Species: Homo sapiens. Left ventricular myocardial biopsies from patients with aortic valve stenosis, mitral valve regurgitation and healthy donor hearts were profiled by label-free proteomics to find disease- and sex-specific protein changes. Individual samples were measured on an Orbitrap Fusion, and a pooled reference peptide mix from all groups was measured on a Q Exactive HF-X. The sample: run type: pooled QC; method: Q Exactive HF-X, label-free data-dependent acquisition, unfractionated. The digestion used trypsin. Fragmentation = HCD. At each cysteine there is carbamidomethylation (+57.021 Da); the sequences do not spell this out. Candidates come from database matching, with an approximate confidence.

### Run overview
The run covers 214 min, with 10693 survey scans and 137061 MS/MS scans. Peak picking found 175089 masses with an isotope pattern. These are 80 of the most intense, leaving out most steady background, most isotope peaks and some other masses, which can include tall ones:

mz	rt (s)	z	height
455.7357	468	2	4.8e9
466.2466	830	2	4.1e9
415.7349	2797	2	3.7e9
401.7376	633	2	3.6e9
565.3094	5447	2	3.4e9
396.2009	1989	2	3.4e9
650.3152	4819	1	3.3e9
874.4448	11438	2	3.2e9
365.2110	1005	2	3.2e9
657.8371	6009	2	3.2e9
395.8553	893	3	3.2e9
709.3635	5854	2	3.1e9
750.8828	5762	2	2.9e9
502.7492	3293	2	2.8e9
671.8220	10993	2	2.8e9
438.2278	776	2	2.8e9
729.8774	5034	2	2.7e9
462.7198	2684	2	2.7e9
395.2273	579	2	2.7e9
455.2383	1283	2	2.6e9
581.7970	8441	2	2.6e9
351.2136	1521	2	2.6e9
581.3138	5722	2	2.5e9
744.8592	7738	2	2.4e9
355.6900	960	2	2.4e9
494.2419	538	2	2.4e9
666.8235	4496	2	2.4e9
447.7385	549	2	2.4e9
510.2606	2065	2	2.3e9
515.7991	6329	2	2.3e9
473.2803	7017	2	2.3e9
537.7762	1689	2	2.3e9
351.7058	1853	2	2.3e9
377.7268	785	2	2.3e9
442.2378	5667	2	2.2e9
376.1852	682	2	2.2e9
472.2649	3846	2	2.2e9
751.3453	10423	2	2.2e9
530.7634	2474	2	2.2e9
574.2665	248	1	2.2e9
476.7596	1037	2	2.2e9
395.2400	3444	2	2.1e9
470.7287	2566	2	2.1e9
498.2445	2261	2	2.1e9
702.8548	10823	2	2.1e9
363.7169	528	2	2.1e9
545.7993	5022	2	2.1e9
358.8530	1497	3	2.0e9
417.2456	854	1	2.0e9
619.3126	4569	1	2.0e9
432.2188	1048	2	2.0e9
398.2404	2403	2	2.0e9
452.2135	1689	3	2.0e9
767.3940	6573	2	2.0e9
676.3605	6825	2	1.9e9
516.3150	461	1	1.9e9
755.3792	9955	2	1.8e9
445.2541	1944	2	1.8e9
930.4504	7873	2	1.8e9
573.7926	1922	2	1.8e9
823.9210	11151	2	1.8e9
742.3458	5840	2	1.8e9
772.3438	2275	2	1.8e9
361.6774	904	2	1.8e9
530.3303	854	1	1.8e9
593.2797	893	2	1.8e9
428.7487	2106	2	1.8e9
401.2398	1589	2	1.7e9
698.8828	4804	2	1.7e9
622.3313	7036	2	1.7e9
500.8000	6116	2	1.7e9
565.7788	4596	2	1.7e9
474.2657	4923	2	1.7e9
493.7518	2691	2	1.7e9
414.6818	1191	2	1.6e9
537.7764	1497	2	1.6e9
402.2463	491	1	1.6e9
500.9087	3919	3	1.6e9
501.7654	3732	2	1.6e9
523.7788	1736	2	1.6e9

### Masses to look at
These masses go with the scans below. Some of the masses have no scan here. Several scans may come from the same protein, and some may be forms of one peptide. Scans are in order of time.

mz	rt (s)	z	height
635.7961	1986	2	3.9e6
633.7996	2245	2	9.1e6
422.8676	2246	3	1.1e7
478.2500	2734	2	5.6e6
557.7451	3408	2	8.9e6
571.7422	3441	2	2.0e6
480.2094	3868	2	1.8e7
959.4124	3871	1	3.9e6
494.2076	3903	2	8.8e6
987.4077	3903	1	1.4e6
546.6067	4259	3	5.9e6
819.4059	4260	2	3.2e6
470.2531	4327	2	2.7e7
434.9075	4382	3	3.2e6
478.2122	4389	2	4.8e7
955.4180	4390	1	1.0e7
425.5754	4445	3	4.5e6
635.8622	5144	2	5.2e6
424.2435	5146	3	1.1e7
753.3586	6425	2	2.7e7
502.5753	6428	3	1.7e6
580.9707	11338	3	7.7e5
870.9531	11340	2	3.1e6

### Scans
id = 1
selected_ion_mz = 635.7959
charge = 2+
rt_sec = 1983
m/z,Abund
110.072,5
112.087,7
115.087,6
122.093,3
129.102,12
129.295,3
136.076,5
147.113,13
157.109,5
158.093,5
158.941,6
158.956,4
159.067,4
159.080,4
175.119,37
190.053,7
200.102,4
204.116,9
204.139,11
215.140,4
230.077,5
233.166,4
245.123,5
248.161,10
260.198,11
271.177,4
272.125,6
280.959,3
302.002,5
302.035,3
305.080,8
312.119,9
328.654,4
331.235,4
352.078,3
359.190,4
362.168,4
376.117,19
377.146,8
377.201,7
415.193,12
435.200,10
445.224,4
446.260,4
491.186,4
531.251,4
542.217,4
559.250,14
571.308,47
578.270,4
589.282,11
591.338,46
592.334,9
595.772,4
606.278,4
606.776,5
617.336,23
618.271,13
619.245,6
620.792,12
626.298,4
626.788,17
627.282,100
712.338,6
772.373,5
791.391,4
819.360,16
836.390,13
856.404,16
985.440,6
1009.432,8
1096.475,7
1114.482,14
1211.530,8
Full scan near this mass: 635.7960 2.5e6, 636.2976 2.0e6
Matches:
* REEGSPYW(kyn)SR, probability 0.90
Protein: Titin (TTN, Q8WZ42)
Explained peaks: y(1) (175.119) | y(5) (712.338) | y(7) (856.404) | y(8) (985.440) | y(9) (1114.482) | b(3) (415.193) | b(5) (559.250) | b(6)(2+) (328.654) | b(7) (819.360) | b(8) (1009.432) | b(9) (1096.475) | y(1)-H2O (157.109) | y(1)-NH3 (158.093) | y(2)-NH3 (245.123) | y(3)-NH3 (435.200) | b(5)-NH3 (542.217) | a(5) (531.251) | precursor-H2O(2+) (626.788) | precursor-NH3(2+) (627.282) | immonium R-NH3 (112.087) | immonium Y (136.076)

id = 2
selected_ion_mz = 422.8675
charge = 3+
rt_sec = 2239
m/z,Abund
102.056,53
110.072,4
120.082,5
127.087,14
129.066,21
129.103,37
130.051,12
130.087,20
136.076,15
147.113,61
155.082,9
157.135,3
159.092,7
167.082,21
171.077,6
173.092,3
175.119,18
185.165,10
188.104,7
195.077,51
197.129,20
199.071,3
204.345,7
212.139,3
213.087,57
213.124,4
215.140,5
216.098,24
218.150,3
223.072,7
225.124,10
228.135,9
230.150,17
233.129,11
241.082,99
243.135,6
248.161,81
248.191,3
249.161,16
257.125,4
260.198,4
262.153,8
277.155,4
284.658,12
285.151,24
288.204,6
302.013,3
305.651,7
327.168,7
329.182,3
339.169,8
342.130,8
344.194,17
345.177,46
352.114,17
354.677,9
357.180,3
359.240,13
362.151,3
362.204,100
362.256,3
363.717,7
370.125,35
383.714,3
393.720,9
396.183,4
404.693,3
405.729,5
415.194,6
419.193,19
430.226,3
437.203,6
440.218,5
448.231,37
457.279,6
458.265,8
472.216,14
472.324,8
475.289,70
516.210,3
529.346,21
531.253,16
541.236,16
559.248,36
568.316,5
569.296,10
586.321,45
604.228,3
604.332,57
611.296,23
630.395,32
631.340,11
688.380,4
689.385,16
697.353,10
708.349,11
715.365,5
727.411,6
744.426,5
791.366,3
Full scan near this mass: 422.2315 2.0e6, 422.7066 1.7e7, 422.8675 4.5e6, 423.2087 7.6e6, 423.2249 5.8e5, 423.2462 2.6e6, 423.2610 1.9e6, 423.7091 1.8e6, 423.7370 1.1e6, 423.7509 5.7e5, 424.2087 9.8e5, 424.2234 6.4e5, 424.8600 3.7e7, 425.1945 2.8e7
Relative to scan 1, the neutral mass is about 4.00 Da lighter. Shared peaks include that scan's b(3), b(5) and y(1). Shifted by that mass: scan 1's y(5) to 708.349.
Matches:
* REEGSPYWSR, probability 0.90
Protein: Titin (TTN, Q8WZ42)
Explained peaks: y(1) (175.119) | y(2) (262.153) | y(3) (448.231) | y(4) (611.296) | y(5) (708.349) | y(5)(2+) (354.677) | b(3) (415.194) | b(4) (472.216) | b(5) (559.248) | y(3)-H2O (430.226) | b(5)-H2O (541.236) | a(5) (531.253) | immonium E (102.056) | immonium Y (136.076) | immonium W (159.092)

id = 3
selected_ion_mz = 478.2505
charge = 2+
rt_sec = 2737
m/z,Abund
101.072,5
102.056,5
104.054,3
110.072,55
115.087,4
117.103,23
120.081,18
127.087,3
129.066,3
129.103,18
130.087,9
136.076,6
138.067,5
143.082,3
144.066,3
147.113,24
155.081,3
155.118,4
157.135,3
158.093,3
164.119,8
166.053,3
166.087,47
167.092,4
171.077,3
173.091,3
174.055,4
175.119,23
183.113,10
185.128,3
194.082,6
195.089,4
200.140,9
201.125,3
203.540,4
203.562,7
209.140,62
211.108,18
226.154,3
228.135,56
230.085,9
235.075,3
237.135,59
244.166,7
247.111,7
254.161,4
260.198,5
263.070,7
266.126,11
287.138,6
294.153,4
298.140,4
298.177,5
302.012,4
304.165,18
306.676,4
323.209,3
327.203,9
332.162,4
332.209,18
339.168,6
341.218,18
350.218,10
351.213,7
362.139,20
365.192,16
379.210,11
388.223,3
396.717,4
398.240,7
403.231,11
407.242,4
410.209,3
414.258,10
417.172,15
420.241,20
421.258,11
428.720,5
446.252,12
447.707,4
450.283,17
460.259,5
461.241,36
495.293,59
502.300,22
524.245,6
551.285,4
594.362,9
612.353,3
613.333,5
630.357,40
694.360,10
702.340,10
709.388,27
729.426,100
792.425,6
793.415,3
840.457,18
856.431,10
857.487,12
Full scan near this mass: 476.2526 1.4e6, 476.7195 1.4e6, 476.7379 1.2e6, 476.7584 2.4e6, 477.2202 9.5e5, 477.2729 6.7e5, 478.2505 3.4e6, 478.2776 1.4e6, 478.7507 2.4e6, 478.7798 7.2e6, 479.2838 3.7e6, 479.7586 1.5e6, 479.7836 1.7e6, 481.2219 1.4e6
Matches:
* VM(ox)DVPGPPK, probability 0.99
Protein: Titin (TTN, Q8WZ42)
Explained peaks: y(1) (147.113) | y(2) (244.166) | y(3) (341.218) | y(4) (398.240) | y(5) (495.293) | y(6) (594.362) | y(7) (709.388) | y(8) (856.431) | y(8)(2+) (428.720) | b(2) (247.111) | b(3) (362.139) | y(1)-H2O (129.103) | y(1)-NH3 (130.087) | y(2)-H2O (226.154) | y(3)-H2O (323.209) | y(8)-CH4SO (792.425) | y(8)-CH4SO(2+) (396.717) | b(2)-CH4SO (183.113) | b(3)-CH4SO (298.140) | b(6)-CH4SO (551.285) | precursor-CH4SO(2+) (446.252) | immonium M (104.054)

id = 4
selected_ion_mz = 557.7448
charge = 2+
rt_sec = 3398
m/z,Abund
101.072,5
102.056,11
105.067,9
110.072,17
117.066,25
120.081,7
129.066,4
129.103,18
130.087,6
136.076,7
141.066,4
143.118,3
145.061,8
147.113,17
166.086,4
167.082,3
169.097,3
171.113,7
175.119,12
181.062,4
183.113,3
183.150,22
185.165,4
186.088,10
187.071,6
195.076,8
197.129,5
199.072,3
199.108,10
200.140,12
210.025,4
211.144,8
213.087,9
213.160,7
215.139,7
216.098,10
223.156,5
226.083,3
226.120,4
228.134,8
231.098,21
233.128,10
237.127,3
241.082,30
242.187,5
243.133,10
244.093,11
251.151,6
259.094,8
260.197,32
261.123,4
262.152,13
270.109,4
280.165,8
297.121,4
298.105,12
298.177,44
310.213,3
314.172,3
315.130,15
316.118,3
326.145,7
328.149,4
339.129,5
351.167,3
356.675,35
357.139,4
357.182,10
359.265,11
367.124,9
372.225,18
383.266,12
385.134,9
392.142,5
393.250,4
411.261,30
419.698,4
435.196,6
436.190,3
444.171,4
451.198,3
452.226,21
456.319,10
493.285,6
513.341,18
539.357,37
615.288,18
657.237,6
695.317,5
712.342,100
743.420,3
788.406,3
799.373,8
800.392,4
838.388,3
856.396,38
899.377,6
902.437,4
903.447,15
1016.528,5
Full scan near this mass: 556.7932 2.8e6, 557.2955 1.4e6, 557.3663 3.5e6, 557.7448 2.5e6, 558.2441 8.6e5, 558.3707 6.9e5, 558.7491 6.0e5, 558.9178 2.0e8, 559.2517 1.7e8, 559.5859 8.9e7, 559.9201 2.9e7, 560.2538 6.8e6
Relative to scan 1, the neutral mass is about 156.10 Da lighter. Shared peaks include that scan's y(1), y(5) and y(7). Moved by the same mass: scan 1's b(3) to 259.094 (b(2) here).
Matches:
* EEGSPYW(kyn)SR, probability 0.90
Protein: Titin (TTN, Q8WZ42)
Explained peaks: y(1) (175.119) | y(2) (262.152) | y(3) (452.226) | y(4) (615.288) | y(5) (712.342) | y(5)(2+) (356.675) | y(6) (799.373) | y(7) (856.396) | b(2) (259.094) | b(3) (316.118) | y(3)-NH3 (435.196) | y(5)-NH3 (695.317) | y(7)-H2O (838.388) | y(7)-H2O(2+) (419.698) | b(2)-H2O (241.082) | b(3)-H2O (298.105) | b(4)-H2O (385.134) | a(1) (102.056) | a(2) (231.098) | PYW(kyn) internal (451.198) | immonium Y (136.076)

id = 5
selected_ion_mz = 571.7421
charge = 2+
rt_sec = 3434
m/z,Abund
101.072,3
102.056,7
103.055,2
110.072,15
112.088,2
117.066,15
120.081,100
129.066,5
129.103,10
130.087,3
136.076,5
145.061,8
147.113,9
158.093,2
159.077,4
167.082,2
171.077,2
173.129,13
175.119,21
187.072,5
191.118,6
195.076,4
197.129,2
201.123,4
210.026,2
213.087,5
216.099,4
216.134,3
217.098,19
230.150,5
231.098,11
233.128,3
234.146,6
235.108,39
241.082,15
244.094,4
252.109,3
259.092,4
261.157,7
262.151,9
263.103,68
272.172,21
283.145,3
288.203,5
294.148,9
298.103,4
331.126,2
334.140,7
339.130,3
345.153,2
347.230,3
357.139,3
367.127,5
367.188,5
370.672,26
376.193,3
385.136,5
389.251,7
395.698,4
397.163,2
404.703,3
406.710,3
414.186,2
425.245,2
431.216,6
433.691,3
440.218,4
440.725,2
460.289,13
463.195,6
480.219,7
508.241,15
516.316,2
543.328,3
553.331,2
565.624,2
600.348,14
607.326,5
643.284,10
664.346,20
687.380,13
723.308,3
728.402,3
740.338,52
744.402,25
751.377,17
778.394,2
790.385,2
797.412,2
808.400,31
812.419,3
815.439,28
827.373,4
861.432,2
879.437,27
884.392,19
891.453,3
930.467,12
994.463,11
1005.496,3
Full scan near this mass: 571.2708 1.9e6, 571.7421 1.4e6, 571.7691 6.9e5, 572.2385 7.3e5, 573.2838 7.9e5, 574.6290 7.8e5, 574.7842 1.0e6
Against scan 4, this peptide measures about 27.99 Da heavier. Shared peaks include that scan's b(2), y(1) and y(2). Moved by the same mass, divided by the ion's charge: that scan's y(3) to 480.219, y(4) to 643.284, y(5) to 740.338, y(5)(2+) to 370.672, y(6) to 827.373.
Matches:
* EEGSPYW(diox)SR, probability 0.90
Protein: Titin (TTN, Q8WZ42)
Explained peaks: y(1) (175.119) | y(2) (262.151) | y(3) (480.219) | y(4) (643.284) | y(5) (740.338) | y(5)(2+) (370.672) | y(6) (827.373) | y(6)(2+) (414.186) | y(7) (884.392) | b(2) (259.092) | y(1)-NH3 (158.093) | y(3)-NH3 (463.195) | y(5)-NH3 (723.308) | y(7)-H2O(2+) (433.691) | b(2)-H2O (241.082) | b(3)-H2O (298.103) | b(4)-H2O (385.136) | a(1) (102.056) | a(2) (231.098) | immonium R-NH3 (112.088) | immonium Y (136.076)

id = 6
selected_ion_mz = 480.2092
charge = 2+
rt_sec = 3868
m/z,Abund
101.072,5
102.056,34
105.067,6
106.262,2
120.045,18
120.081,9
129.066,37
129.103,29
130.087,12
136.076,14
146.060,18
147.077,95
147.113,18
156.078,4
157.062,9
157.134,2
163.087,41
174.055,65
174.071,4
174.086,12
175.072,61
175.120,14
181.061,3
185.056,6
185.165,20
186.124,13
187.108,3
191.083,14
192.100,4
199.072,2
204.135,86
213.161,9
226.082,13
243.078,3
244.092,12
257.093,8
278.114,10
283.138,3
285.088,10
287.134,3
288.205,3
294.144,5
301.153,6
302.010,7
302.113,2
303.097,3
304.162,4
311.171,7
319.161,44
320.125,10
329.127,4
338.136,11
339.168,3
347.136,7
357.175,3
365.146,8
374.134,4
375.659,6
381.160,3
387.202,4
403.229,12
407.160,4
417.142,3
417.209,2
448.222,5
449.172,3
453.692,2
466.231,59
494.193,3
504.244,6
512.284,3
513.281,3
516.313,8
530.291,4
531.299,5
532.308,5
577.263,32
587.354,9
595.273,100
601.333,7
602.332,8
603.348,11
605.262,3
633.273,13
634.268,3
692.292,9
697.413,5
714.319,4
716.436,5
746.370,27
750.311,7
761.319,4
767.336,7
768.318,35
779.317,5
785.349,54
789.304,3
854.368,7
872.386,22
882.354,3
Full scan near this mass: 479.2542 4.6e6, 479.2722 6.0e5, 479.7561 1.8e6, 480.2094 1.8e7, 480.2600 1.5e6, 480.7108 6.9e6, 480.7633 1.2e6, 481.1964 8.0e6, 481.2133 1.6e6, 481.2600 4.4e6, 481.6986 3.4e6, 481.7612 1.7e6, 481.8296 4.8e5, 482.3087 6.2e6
Matches:
* SSW(kyn)EFDGK, probability 0.90
Protein: Titin (TTN, Q8WZ42)
Explained peaks: y(1) (147.113) | y(2) (204.135) | y(3) (319.161) | y(4) (466.231) | y(5) (595.273) | y(6) (785.349) | y(7) (872.386) | b(2) (175.072) | b(3) (365.146) | b(4) (494.193) | y(1)-H2O (129.103) | y(1)-NH3 (130.087) | y(2)-H2O (186.124) | y(2)-NH3 (187.108) | y(3)-H2O (301.153) | y(4)-H2O (448.222) | y(5)-H2O (577.263) | y(6)-H2O (767.336) | y(6)-NH3 (768.318) | y(7)-H2O (854.368) | b(2)-H2O (157.062) | b(3)-H2O (347.136) | a(2) (147.077) | SW(kyn) internal (278.114) | W(kyn)E-H2O internal (302.113) | W(kyn)E internal (320.125) | SW(kyn)E internal (407.160) | immonium E (102.056) | immonium F (120.081)

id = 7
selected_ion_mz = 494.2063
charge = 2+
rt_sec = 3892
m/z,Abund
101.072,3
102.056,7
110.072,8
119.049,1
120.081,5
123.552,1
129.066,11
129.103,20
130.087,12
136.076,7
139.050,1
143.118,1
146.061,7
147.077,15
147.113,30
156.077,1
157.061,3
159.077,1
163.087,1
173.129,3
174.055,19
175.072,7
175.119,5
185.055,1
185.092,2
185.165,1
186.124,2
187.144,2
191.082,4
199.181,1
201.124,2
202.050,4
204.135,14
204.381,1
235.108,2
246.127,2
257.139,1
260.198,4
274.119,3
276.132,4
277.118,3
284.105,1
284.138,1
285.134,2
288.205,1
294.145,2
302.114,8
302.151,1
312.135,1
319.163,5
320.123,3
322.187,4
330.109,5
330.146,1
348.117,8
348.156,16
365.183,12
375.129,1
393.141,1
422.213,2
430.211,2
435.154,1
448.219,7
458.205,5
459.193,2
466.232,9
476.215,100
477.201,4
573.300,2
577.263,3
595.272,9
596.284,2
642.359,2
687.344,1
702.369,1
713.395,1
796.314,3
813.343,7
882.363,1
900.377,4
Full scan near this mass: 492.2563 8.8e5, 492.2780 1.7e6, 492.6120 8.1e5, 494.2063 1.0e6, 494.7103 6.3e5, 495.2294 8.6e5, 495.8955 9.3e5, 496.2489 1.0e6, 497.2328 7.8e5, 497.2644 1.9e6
Compared with scan 6, this peptide measures about 27.99 Da heavier. Shared peaks include scan 6's b(2), y(1), y(2), y(3), y(4) and y(5). Moved by the same mass: scan 6's b(3) to 393.141, y(6) to 813.343, y(7) to 900.377.
Matches:
* SSW(diox)EFDGK, probability 0.90
Protein: Titin (TTN, Q8WZ42)
Explained peaks: y(1) (147.113) | y(2) (204.135) | y(3) (319.163) | y(4) (466.232) | y(5) (595.272) | y(6) (813.343) | y(7) (900.377) | b(2) (175.072) | b(3) (393.141) | y(1)-H2O (129.103) | y(1)-NH3 (130.087) | y(2)-H2O (186.124) | y(4)-H2O (448.219) | y(5)-H2O (577.263) | y(6)-NH3 (796.314) | y(7)-H2O (882.363) | b(2)-H2O (157.061) | b(3)-H2O (375.129) | a(2) (147.077) | FDG internal (320.123) | SW(diox)E internal (435.154) | immonium E (102.056) | immonium F (120.081)

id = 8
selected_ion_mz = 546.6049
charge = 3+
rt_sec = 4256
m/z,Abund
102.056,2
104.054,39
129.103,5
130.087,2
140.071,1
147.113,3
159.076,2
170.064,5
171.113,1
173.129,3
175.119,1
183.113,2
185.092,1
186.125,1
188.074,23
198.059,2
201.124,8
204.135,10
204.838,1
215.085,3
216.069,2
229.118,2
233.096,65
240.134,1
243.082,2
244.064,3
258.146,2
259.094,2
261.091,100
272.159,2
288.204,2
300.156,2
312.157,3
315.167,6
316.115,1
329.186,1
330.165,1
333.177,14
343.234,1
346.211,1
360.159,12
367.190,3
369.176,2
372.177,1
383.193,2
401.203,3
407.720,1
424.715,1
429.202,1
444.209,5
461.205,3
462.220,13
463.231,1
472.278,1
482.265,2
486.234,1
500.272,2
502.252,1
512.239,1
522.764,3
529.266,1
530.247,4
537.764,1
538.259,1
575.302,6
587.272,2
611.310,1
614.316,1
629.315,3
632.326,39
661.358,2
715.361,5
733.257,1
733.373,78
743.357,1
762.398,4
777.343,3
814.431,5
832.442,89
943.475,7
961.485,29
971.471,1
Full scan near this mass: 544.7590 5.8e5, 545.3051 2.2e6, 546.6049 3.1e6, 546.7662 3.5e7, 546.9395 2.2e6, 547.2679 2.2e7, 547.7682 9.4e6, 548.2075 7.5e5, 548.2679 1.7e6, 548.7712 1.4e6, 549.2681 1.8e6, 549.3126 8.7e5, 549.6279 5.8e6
Matches:
* LQDFASTVEALEEGK at M+1, probability 0.80
Protein: Myosin-11 (MYH11, P35749), if the peptide is right
Explained peaks: y(1) (147.113) | y(2) (204.135) | y(3) (333.177) | y(4) (462.220) | y(5) (575.302) | y(1)-H2O (129.103) | y(1)-NH3 (130.087) | y(2)-H2O (186.125) | y(3)-H2O (315.167) | y(4)-H2O (444.209) | y(6)-NH3 (629.315) | y(10)-H2O(2+) (522.764) | b(4)-H2O (486.234) | a(3) (329.186) | immonium E (102.056)

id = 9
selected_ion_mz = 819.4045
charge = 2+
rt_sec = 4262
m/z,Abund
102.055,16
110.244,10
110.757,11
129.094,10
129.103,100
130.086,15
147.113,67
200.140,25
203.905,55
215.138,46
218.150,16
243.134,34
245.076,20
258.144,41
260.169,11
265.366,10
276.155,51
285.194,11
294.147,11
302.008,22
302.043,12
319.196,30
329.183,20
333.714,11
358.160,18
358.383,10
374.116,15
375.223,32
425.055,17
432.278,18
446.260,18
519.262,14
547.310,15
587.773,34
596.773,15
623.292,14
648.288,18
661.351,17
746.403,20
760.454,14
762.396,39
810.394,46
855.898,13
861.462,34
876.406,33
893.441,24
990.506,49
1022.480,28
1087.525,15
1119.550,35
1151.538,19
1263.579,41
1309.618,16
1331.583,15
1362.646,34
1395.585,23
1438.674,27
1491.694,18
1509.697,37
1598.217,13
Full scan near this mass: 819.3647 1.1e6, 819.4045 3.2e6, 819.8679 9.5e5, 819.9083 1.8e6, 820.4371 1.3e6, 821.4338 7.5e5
Matches:
* KAEW(kyn)EEVTNTAVEK, probability 0.90
Protein: Titin (TTN, Q8WZ42)
Explained peaks: y(1) (147.113) | y(2) (276.155) | y(3) (375.223) | y(4) (446.260) | y(5) (547.310) | y(6) (661.351) | y(7) (762.396) | y(8) (861.462) | y(9) (990.506) | y(10) (1119.550) | y(11) (1309.618) | y(12) (1438.674) | y(13) (1509.697) | b(2) (200.140) | b(3) (329.183) | b(4) (519.262) | b(5) (648.288) | b(7) (876.406) | b(10)(2+) (596.773) | b(11) (1263.579) | b(12) (1362.646) | b(13) (1491.694) | y(1)-H2O (129.103) | y(1)-NH3 (130.086) | y(2)-H2O (258.144) | b(10)-H2O(2+) (587.773) | b(11)-H2O(2+) (623.292) | precursor-H2O(2+) (810.394) | EEV internal (358.160) | immonium E (102.055)

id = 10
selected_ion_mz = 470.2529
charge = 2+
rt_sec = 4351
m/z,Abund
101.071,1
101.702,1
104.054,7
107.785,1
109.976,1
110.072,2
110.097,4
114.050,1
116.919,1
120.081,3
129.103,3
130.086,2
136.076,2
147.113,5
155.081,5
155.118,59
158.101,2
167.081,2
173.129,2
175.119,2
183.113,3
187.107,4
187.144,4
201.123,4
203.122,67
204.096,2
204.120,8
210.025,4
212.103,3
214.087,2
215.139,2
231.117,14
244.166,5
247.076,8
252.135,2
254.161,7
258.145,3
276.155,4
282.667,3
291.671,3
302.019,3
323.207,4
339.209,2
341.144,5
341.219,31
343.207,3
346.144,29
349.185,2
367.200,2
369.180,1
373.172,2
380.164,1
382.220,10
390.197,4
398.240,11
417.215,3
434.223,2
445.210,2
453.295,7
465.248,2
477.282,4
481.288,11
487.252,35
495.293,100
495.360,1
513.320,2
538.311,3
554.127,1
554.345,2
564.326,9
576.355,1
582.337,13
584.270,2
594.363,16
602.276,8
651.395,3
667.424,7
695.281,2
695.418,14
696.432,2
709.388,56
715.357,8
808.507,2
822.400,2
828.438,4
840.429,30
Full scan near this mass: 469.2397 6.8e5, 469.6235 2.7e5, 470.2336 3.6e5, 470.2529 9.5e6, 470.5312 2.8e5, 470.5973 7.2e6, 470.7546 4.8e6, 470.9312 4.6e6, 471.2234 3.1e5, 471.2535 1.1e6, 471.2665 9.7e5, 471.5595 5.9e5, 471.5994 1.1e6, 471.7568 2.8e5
Against scan 3, this peptide measures about 16.00 Da lighter. Recurring here: scan 3's y(1), y(2), y(3), y(4), y(5), y(6) and y(7). Moved by the same mass: scan 3's b(2) to 231.117, b(3) to 346.144, y(8) to 840.429.
Matches:
* VMDVPGPPK, probability 0.99
Protein: Titin (TTN, Q8WZ42)
Explained peaks: y(1) (147.113) | y(2) (244.166) | y(3) (341.219) | y(4) (398.240) | y(5) (495.293) | y(6) (594.363) | y(7) (709.388) | y(8) (840.429) | b(2) (231.117) | b(3) (346.144) | b(4) (445.210) | y(1)-H2O (129.103) | y(1)-NH3 (130.086) | y(3)-H2O (323.207) | a(2) (203.122) | a(4) (417.215) | PG internal (155.081) | MD internal (247.076) | PGP internal (252.135) | PGPP internal (349.185) | DVPG internal (369.180) | immonium M (104.054)

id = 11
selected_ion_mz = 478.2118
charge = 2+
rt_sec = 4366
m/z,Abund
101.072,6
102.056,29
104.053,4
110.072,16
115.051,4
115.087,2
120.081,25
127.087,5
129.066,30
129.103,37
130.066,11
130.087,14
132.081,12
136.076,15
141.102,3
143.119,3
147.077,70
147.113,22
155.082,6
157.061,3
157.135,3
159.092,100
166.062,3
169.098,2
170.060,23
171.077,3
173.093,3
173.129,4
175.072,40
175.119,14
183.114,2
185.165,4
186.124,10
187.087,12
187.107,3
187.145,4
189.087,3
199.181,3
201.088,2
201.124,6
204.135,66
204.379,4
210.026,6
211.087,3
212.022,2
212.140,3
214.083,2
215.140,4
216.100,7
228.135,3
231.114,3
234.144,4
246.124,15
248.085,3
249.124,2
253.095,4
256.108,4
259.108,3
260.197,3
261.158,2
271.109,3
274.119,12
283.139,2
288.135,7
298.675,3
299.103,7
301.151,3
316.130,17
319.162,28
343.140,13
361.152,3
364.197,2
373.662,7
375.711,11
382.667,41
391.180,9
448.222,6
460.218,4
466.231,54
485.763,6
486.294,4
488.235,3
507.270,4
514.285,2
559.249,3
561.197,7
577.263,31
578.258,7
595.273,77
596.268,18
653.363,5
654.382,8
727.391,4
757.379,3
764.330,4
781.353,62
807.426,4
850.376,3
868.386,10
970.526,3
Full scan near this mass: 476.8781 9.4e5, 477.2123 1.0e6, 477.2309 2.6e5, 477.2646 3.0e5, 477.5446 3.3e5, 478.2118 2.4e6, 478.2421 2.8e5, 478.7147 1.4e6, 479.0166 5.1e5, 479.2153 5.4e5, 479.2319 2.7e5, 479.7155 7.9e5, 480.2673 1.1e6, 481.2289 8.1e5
Relative to scan 6, this peptide measures about 3.99 Da lighter. Recurring here: that scan's b(2), y(1), y(2), y(3), y(4) and y(5). Shifted by that mass: scan 6's b(3) to 361.152, y(6) to 781.353, y(7) to 868.386.
Matches:
* SSWEFDGK, probability 0.99
Protein: Titin (TTN, Q8WZ42)
Explained peaks: y(1) (147.113) | y(2) (204.135) | y(3) (319.162) | y(4) (466.231) | y(5) (595.273) | y(6) (781.353) | y(6)(2+) (391.180) | y(7) (868.386) | b(2) (175.072) | b(3) (361.152) | y(1)-H2O (129.103) | y(1)-NH3 (130.087) | y(2)-H2O (186.124) | y(2)-NH3 (187.107) | y(3)-H2O (301.151) | y(4)-H2O (448.222) | y(5)-H2O (577.263) | y(6)-NH3 (764.330) | y(6)-NH3(2+) (382.667) | y(7)-H2O (850.376) | b(2)-H2O (157.061) | b(3)-H2O (343.140) | a(2) (147.077) | SW-CO internal (246.124) | SW-H2O internal (256.108) | SW internal (274.119) | WE-CO internal (288.135) | WE internal (316.130) | immonium E (102.056) | immonium F (120.081) | immonium W (159.092)

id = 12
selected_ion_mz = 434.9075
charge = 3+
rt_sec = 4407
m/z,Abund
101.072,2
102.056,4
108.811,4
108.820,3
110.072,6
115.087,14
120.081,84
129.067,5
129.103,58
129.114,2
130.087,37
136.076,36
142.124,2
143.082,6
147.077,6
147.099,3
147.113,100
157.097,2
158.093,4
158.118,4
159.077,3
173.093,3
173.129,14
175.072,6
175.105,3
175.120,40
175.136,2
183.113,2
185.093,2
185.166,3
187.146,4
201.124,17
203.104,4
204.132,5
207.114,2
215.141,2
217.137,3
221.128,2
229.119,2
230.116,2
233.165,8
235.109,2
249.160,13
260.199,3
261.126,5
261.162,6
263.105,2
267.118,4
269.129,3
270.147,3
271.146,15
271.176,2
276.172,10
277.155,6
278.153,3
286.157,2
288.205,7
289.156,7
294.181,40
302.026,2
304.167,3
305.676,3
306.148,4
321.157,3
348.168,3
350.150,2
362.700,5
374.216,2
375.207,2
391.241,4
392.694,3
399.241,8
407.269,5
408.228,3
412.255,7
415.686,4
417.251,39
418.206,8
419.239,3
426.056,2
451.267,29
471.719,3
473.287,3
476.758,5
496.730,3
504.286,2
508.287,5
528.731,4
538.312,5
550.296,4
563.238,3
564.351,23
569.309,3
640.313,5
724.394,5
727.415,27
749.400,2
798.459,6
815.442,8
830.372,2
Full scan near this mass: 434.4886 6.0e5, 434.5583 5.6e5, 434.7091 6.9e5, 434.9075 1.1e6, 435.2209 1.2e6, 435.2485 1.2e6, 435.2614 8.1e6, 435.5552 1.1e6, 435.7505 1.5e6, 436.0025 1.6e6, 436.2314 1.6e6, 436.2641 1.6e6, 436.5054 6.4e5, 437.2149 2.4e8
Matches: none found

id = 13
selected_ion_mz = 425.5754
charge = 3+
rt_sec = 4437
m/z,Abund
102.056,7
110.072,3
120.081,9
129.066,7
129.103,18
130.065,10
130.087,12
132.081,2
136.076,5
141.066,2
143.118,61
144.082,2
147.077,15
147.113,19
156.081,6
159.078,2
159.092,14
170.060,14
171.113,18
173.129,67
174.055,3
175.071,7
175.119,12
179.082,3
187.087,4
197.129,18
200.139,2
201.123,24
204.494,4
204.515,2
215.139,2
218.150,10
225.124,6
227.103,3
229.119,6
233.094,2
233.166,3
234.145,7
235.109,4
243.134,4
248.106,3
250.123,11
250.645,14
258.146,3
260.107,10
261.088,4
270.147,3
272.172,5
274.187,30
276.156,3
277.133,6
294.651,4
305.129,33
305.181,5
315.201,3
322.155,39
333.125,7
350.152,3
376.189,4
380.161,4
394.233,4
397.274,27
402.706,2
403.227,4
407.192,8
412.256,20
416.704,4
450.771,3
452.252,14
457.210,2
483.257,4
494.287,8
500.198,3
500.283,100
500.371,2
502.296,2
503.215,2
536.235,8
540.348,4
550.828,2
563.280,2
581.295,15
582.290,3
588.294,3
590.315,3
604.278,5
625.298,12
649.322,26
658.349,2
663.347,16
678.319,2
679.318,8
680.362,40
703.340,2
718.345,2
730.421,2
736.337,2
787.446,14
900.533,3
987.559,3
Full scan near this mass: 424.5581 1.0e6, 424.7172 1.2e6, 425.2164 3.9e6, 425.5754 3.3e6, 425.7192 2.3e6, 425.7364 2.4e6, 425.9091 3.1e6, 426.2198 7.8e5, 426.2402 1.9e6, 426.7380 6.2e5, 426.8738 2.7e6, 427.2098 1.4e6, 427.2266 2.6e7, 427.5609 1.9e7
Matches:
* SSISLGW(kyn)KPPAK, probability 0.90
Protein: Titin (TTN, Q8WZ42)
Explained peaks: y(1) (147.113) | y(2) (218.150) | y(3) (315.201) | y(4) (412.256) | y(5) (540.348) | y(6) (730.421) | y(7) (787.446) | y(7)(2+) (394.233) | y(8) (900.533) | y(8)(2+) (450.771) | y(9) (987.559) | y(9)(2+) (494.287) | y(10)(2+) (550.828) | b(2) (175.071) | y(1)-H2O (129.103) | y(1)-NH3 (130.087) | y(2)-H2O (200.139) | y(2)-NH3 (201.123) | b(3)-H2O (270.147) | a(2) (147.077) | immonium W (159.092)

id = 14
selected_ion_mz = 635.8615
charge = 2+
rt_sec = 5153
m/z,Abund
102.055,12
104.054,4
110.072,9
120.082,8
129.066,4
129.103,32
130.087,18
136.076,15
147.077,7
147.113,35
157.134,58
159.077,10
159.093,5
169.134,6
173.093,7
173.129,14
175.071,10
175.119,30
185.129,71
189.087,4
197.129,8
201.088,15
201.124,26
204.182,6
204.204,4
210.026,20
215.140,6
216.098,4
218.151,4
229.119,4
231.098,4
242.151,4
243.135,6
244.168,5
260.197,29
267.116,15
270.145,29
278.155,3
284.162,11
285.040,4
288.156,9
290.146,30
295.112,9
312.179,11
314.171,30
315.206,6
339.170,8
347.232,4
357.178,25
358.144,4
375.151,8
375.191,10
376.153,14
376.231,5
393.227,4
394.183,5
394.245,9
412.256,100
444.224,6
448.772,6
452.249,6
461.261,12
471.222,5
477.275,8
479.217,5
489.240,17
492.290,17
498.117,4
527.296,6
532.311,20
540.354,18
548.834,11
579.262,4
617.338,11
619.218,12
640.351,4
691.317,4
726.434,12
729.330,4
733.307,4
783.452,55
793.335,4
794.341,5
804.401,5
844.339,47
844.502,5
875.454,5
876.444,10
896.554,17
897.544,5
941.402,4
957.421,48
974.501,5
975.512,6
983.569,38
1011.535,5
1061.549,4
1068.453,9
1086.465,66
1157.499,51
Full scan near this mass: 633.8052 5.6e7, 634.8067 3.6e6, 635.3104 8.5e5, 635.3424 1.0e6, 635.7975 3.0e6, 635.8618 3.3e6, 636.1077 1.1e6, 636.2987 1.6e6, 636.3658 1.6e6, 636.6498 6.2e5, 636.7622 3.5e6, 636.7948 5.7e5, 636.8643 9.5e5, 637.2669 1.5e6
Against scan 13, this peptide measures about 4.00 Da lighter. The peaks in common include scan 13's b(2), y(1), y(2), y(3), y(4) and y(5). Moved by the same mass, divided by the ion's charge: scan 13's y(6) to 726.434, y(7) to 783.452, y(8)(2+) to 448.772, y(9) to 983.569, y(9)(2+) to 492.290.
Matches:
* SSISLGWKPPAK, probability 0.99
Protein: Titin (TTN, Q8WZ42)
Explained peaks: y(1) (147.113) | y(2) (218.151) | y(3) (315.206) | y(4) (412.256) | y(5) (540.354) | y(6) (726.434) | y(7) (783.452) | y(8)(2+) (448.772) | y(9) (983.569) | y(9)(2+) (492.290) | y(10)(2+) (548.834) | b(2) (175.071) | b(3) (288.156) | b(4) (375.191) | b(10)(2+) (527.296) | y(1)-H2O (129.103) | y(1)-NH3 (130.087) | y(2)-NH3 (201.124) | y(4)-H2O (394.245) | b(3)-H2O (270.145) | b(4)-H2O (357.178) | a(2) (147.077) | SLGW internal (444.224) | immonium W (159.093)

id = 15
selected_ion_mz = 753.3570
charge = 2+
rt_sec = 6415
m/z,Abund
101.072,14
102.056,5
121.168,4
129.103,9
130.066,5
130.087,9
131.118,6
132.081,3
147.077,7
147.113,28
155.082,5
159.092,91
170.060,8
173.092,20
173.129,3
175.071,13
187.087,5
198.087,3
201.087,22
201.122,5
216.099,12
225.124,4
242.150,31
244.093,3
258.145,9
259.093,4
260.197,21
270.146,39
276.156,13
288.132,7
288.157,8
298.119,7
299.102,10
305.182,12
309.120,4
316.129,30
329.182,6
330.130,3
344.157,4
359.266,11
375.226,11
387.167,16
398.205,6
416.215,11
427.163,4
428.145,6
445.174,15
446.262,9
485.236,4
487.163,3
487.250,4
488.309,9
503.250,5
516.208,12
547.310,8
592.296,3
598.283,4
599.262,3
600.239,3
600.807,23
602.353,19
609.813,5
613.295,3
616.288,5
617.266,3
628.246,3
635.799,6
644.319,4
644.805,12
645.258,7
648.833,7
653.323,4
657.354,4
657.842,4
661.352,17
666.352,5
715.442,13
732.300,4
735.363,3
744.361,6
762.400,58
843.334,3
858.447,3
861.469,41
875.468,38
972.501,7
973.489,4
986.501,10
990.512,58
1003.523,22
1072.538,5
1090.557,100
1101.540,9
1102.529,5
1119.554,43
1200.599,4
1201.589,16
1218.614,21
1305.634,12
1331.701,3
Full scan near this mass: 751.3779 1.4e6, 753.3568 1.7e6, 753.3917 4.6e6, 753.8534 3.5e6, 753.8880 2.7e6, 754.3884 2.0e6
Relative to scan 9, the neutral mass is about 132.10 Da lighter. Shared peaks include scan 9's y(3), y(4), y(5), y(6), y(7), y(8), y(9) and y(10). Shifted by that mass: that scan's b(4) to 387.167 (b(3) here).
Matches:
* AEWEEVTNTAVEK, probability 0.90
Protein: Titin (TTN, Q8WZ42)
Explained peaks: y(1) (147.113) | y(2) (276.156) | y(3) (375.226) | y(4) (446.262) | y(5) (547.310) | y(6) (661.352) | y(7) (762.400) | y(8) (861.469) | y(9) (990.512) | y(10) (1119.554) | y(11) (1305.634) | y(11)(2+) (653.323) | b(2) (201.087) | b(3) (387.167) | b(4) (516.208) | b(5) (645.258) | y(1)-H2O (129.103) | y(1)-NH3 (130.087) | y(2)-H2O (258.145) | y(9)-H2O (972.501) | y(9)-NH3 (973.489) | y(9)-NH3(2+) (487.250) | y(10)-H2O (1101.540) | y(10)-NH3 (1102.529) | y(11)-NH3(2+) (644.805) | a(2) (173.092) | precursor-H2O(2+) (744.361) | VT-CO internal (173.129) | TN-H2O internal (198.087) | VT internal (201.122) | TN internal (216.099) | EE internal (259.093) | EW-H2O internal (298.119) | EW internal (316.129) | VTNT internal (416.215) | EWE-H2O internal (427.163) | EWE internal (445.174) | immonium E (102.056) | immonium W (159.092)

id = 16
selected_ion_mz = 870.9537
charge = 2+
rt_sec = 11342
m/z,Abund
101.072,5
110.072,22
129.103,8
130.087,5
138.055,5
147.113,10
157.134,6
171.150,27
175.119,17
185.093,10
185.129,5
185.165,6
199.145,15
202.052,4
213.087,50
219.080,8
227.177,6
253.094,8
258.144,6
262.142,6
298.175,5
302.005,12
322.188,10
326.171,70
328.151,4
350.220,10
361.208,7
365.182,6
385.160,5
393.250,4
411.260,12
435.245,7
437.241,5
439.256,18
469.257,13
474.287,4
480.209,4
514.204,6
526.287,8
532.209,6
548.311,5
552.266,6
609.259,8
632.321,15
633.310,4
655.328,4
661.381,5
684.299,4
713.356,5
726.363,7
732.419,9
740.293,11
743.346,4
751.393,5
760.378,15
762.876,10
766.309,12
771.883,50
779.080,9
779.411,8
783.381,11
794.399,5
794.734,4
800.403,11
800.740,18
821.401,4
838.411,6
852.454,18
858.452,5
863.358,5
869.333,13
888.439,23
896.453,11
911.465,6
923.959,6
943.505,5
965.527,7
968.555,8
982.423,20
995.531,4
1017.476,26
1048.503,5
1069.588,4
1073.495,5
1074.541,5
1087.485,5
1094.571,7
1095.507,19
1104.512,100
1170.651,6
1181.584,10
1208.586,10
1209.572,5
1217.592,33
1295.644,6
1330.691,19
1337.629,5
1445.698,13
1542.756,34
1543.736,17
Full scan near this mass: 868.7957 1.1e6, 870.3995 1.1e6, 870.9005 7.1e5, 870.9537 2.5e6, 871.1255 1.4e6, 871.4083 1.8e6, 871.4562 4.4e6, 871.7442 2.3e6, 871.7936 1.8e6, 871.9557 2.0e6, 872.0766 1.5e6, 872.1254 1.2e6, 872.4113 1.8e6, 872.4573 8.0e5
Matches:
* VVPDLLSEQQYFFR, probability 0.99
Protein: Titin (TTN, Q8WZ42)
Explained peaks: y(1) (175.119) | y(2) (322.188) | y(3) (469.257) | y(4) (632.321) | y(5) (760.378) | y(6) (888.439) | y(7) (1017.476) | y(8) (1104.512) | y(9) (1217.592) | y(10) (1330.691) | y(11) (1445.698) | y(12) (1542.756) | y(12)(2+) (771.883) | b(2) (199.145) | y(5)-NH3 (743.346) | y(8)-NH3 (1087.485) | y(12)-H2O(2+) (762.876) | a(2) (171.150) | PDL internal (326.171) | PDLL internal (439.256) | PDLLS internal (526.287) | PDLLSE internal (655.328) | immonium Q (101.072)

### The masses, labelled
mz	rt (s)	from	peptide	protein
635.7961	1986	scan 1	REEGSPYW(kyn)SR	TTN
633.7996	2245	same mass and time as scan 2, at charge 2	REEGSPYWSR	TTN
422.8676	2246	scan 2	REEGSPYWSR	TTN
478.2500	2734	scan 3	VM(ox)DVPGPPK	TTN
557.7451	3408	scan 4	EEGSPYW(kyn)SR	TTN
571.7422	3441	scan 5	EEGSPYW(diox)SR	TTN
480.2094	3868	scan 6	SSW(kyn)EFDGK	TTN
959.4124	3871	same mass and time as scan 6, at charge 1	SSW(kyn)EFDGK	TTN
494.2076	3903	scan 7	SSW(diox)EFDGK	TTN
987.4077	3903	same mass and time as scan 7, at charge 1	SSW(diox)EFDGK	TTN
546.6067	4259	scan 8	LQDFASTVEALEEGK at M+1 (uncertain)	MYH11, if the peptide is right
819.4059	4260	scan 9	KAEW(kyn)EEVTNTAVEK	TTN
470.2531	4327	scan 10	VMDVPGPPK	TTN
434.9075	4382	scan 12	not assigned	-
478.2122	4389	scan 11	SSWEFDGK	TTN
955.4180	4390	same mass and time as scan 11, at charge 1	SSWEFDGK	TTN
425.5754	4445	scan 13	SSISLGW(kyn)KPPAK	TTN
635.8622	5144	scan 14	SSISLGWKPPAK	TTN
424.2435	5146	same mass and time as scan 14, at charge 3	SSISLGWKPPAK	TTN
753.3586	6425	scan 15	AEWEEVTNTAVEK	TTN
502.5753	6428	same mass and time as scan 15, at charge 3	AEWEEVTNTAVEK	TTN
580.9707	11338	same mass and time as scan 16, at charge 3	VVPDLLSEQQYFFR	TTN
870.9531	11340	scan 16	VVPDLLSEQQYFFR	TTN

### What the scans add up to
- Scans 1, 2, 3, 4, 5, 6, 7, 9, 10, 11, 13, 14, 15 and 16: 8 peptides of Titin (TTN, Q8WZ42). These scans cover residues 16470-16483, 16565-16574, 16646-16657, 16769-16776, 16835-16843 and 16898-16911 of its 34350 residues.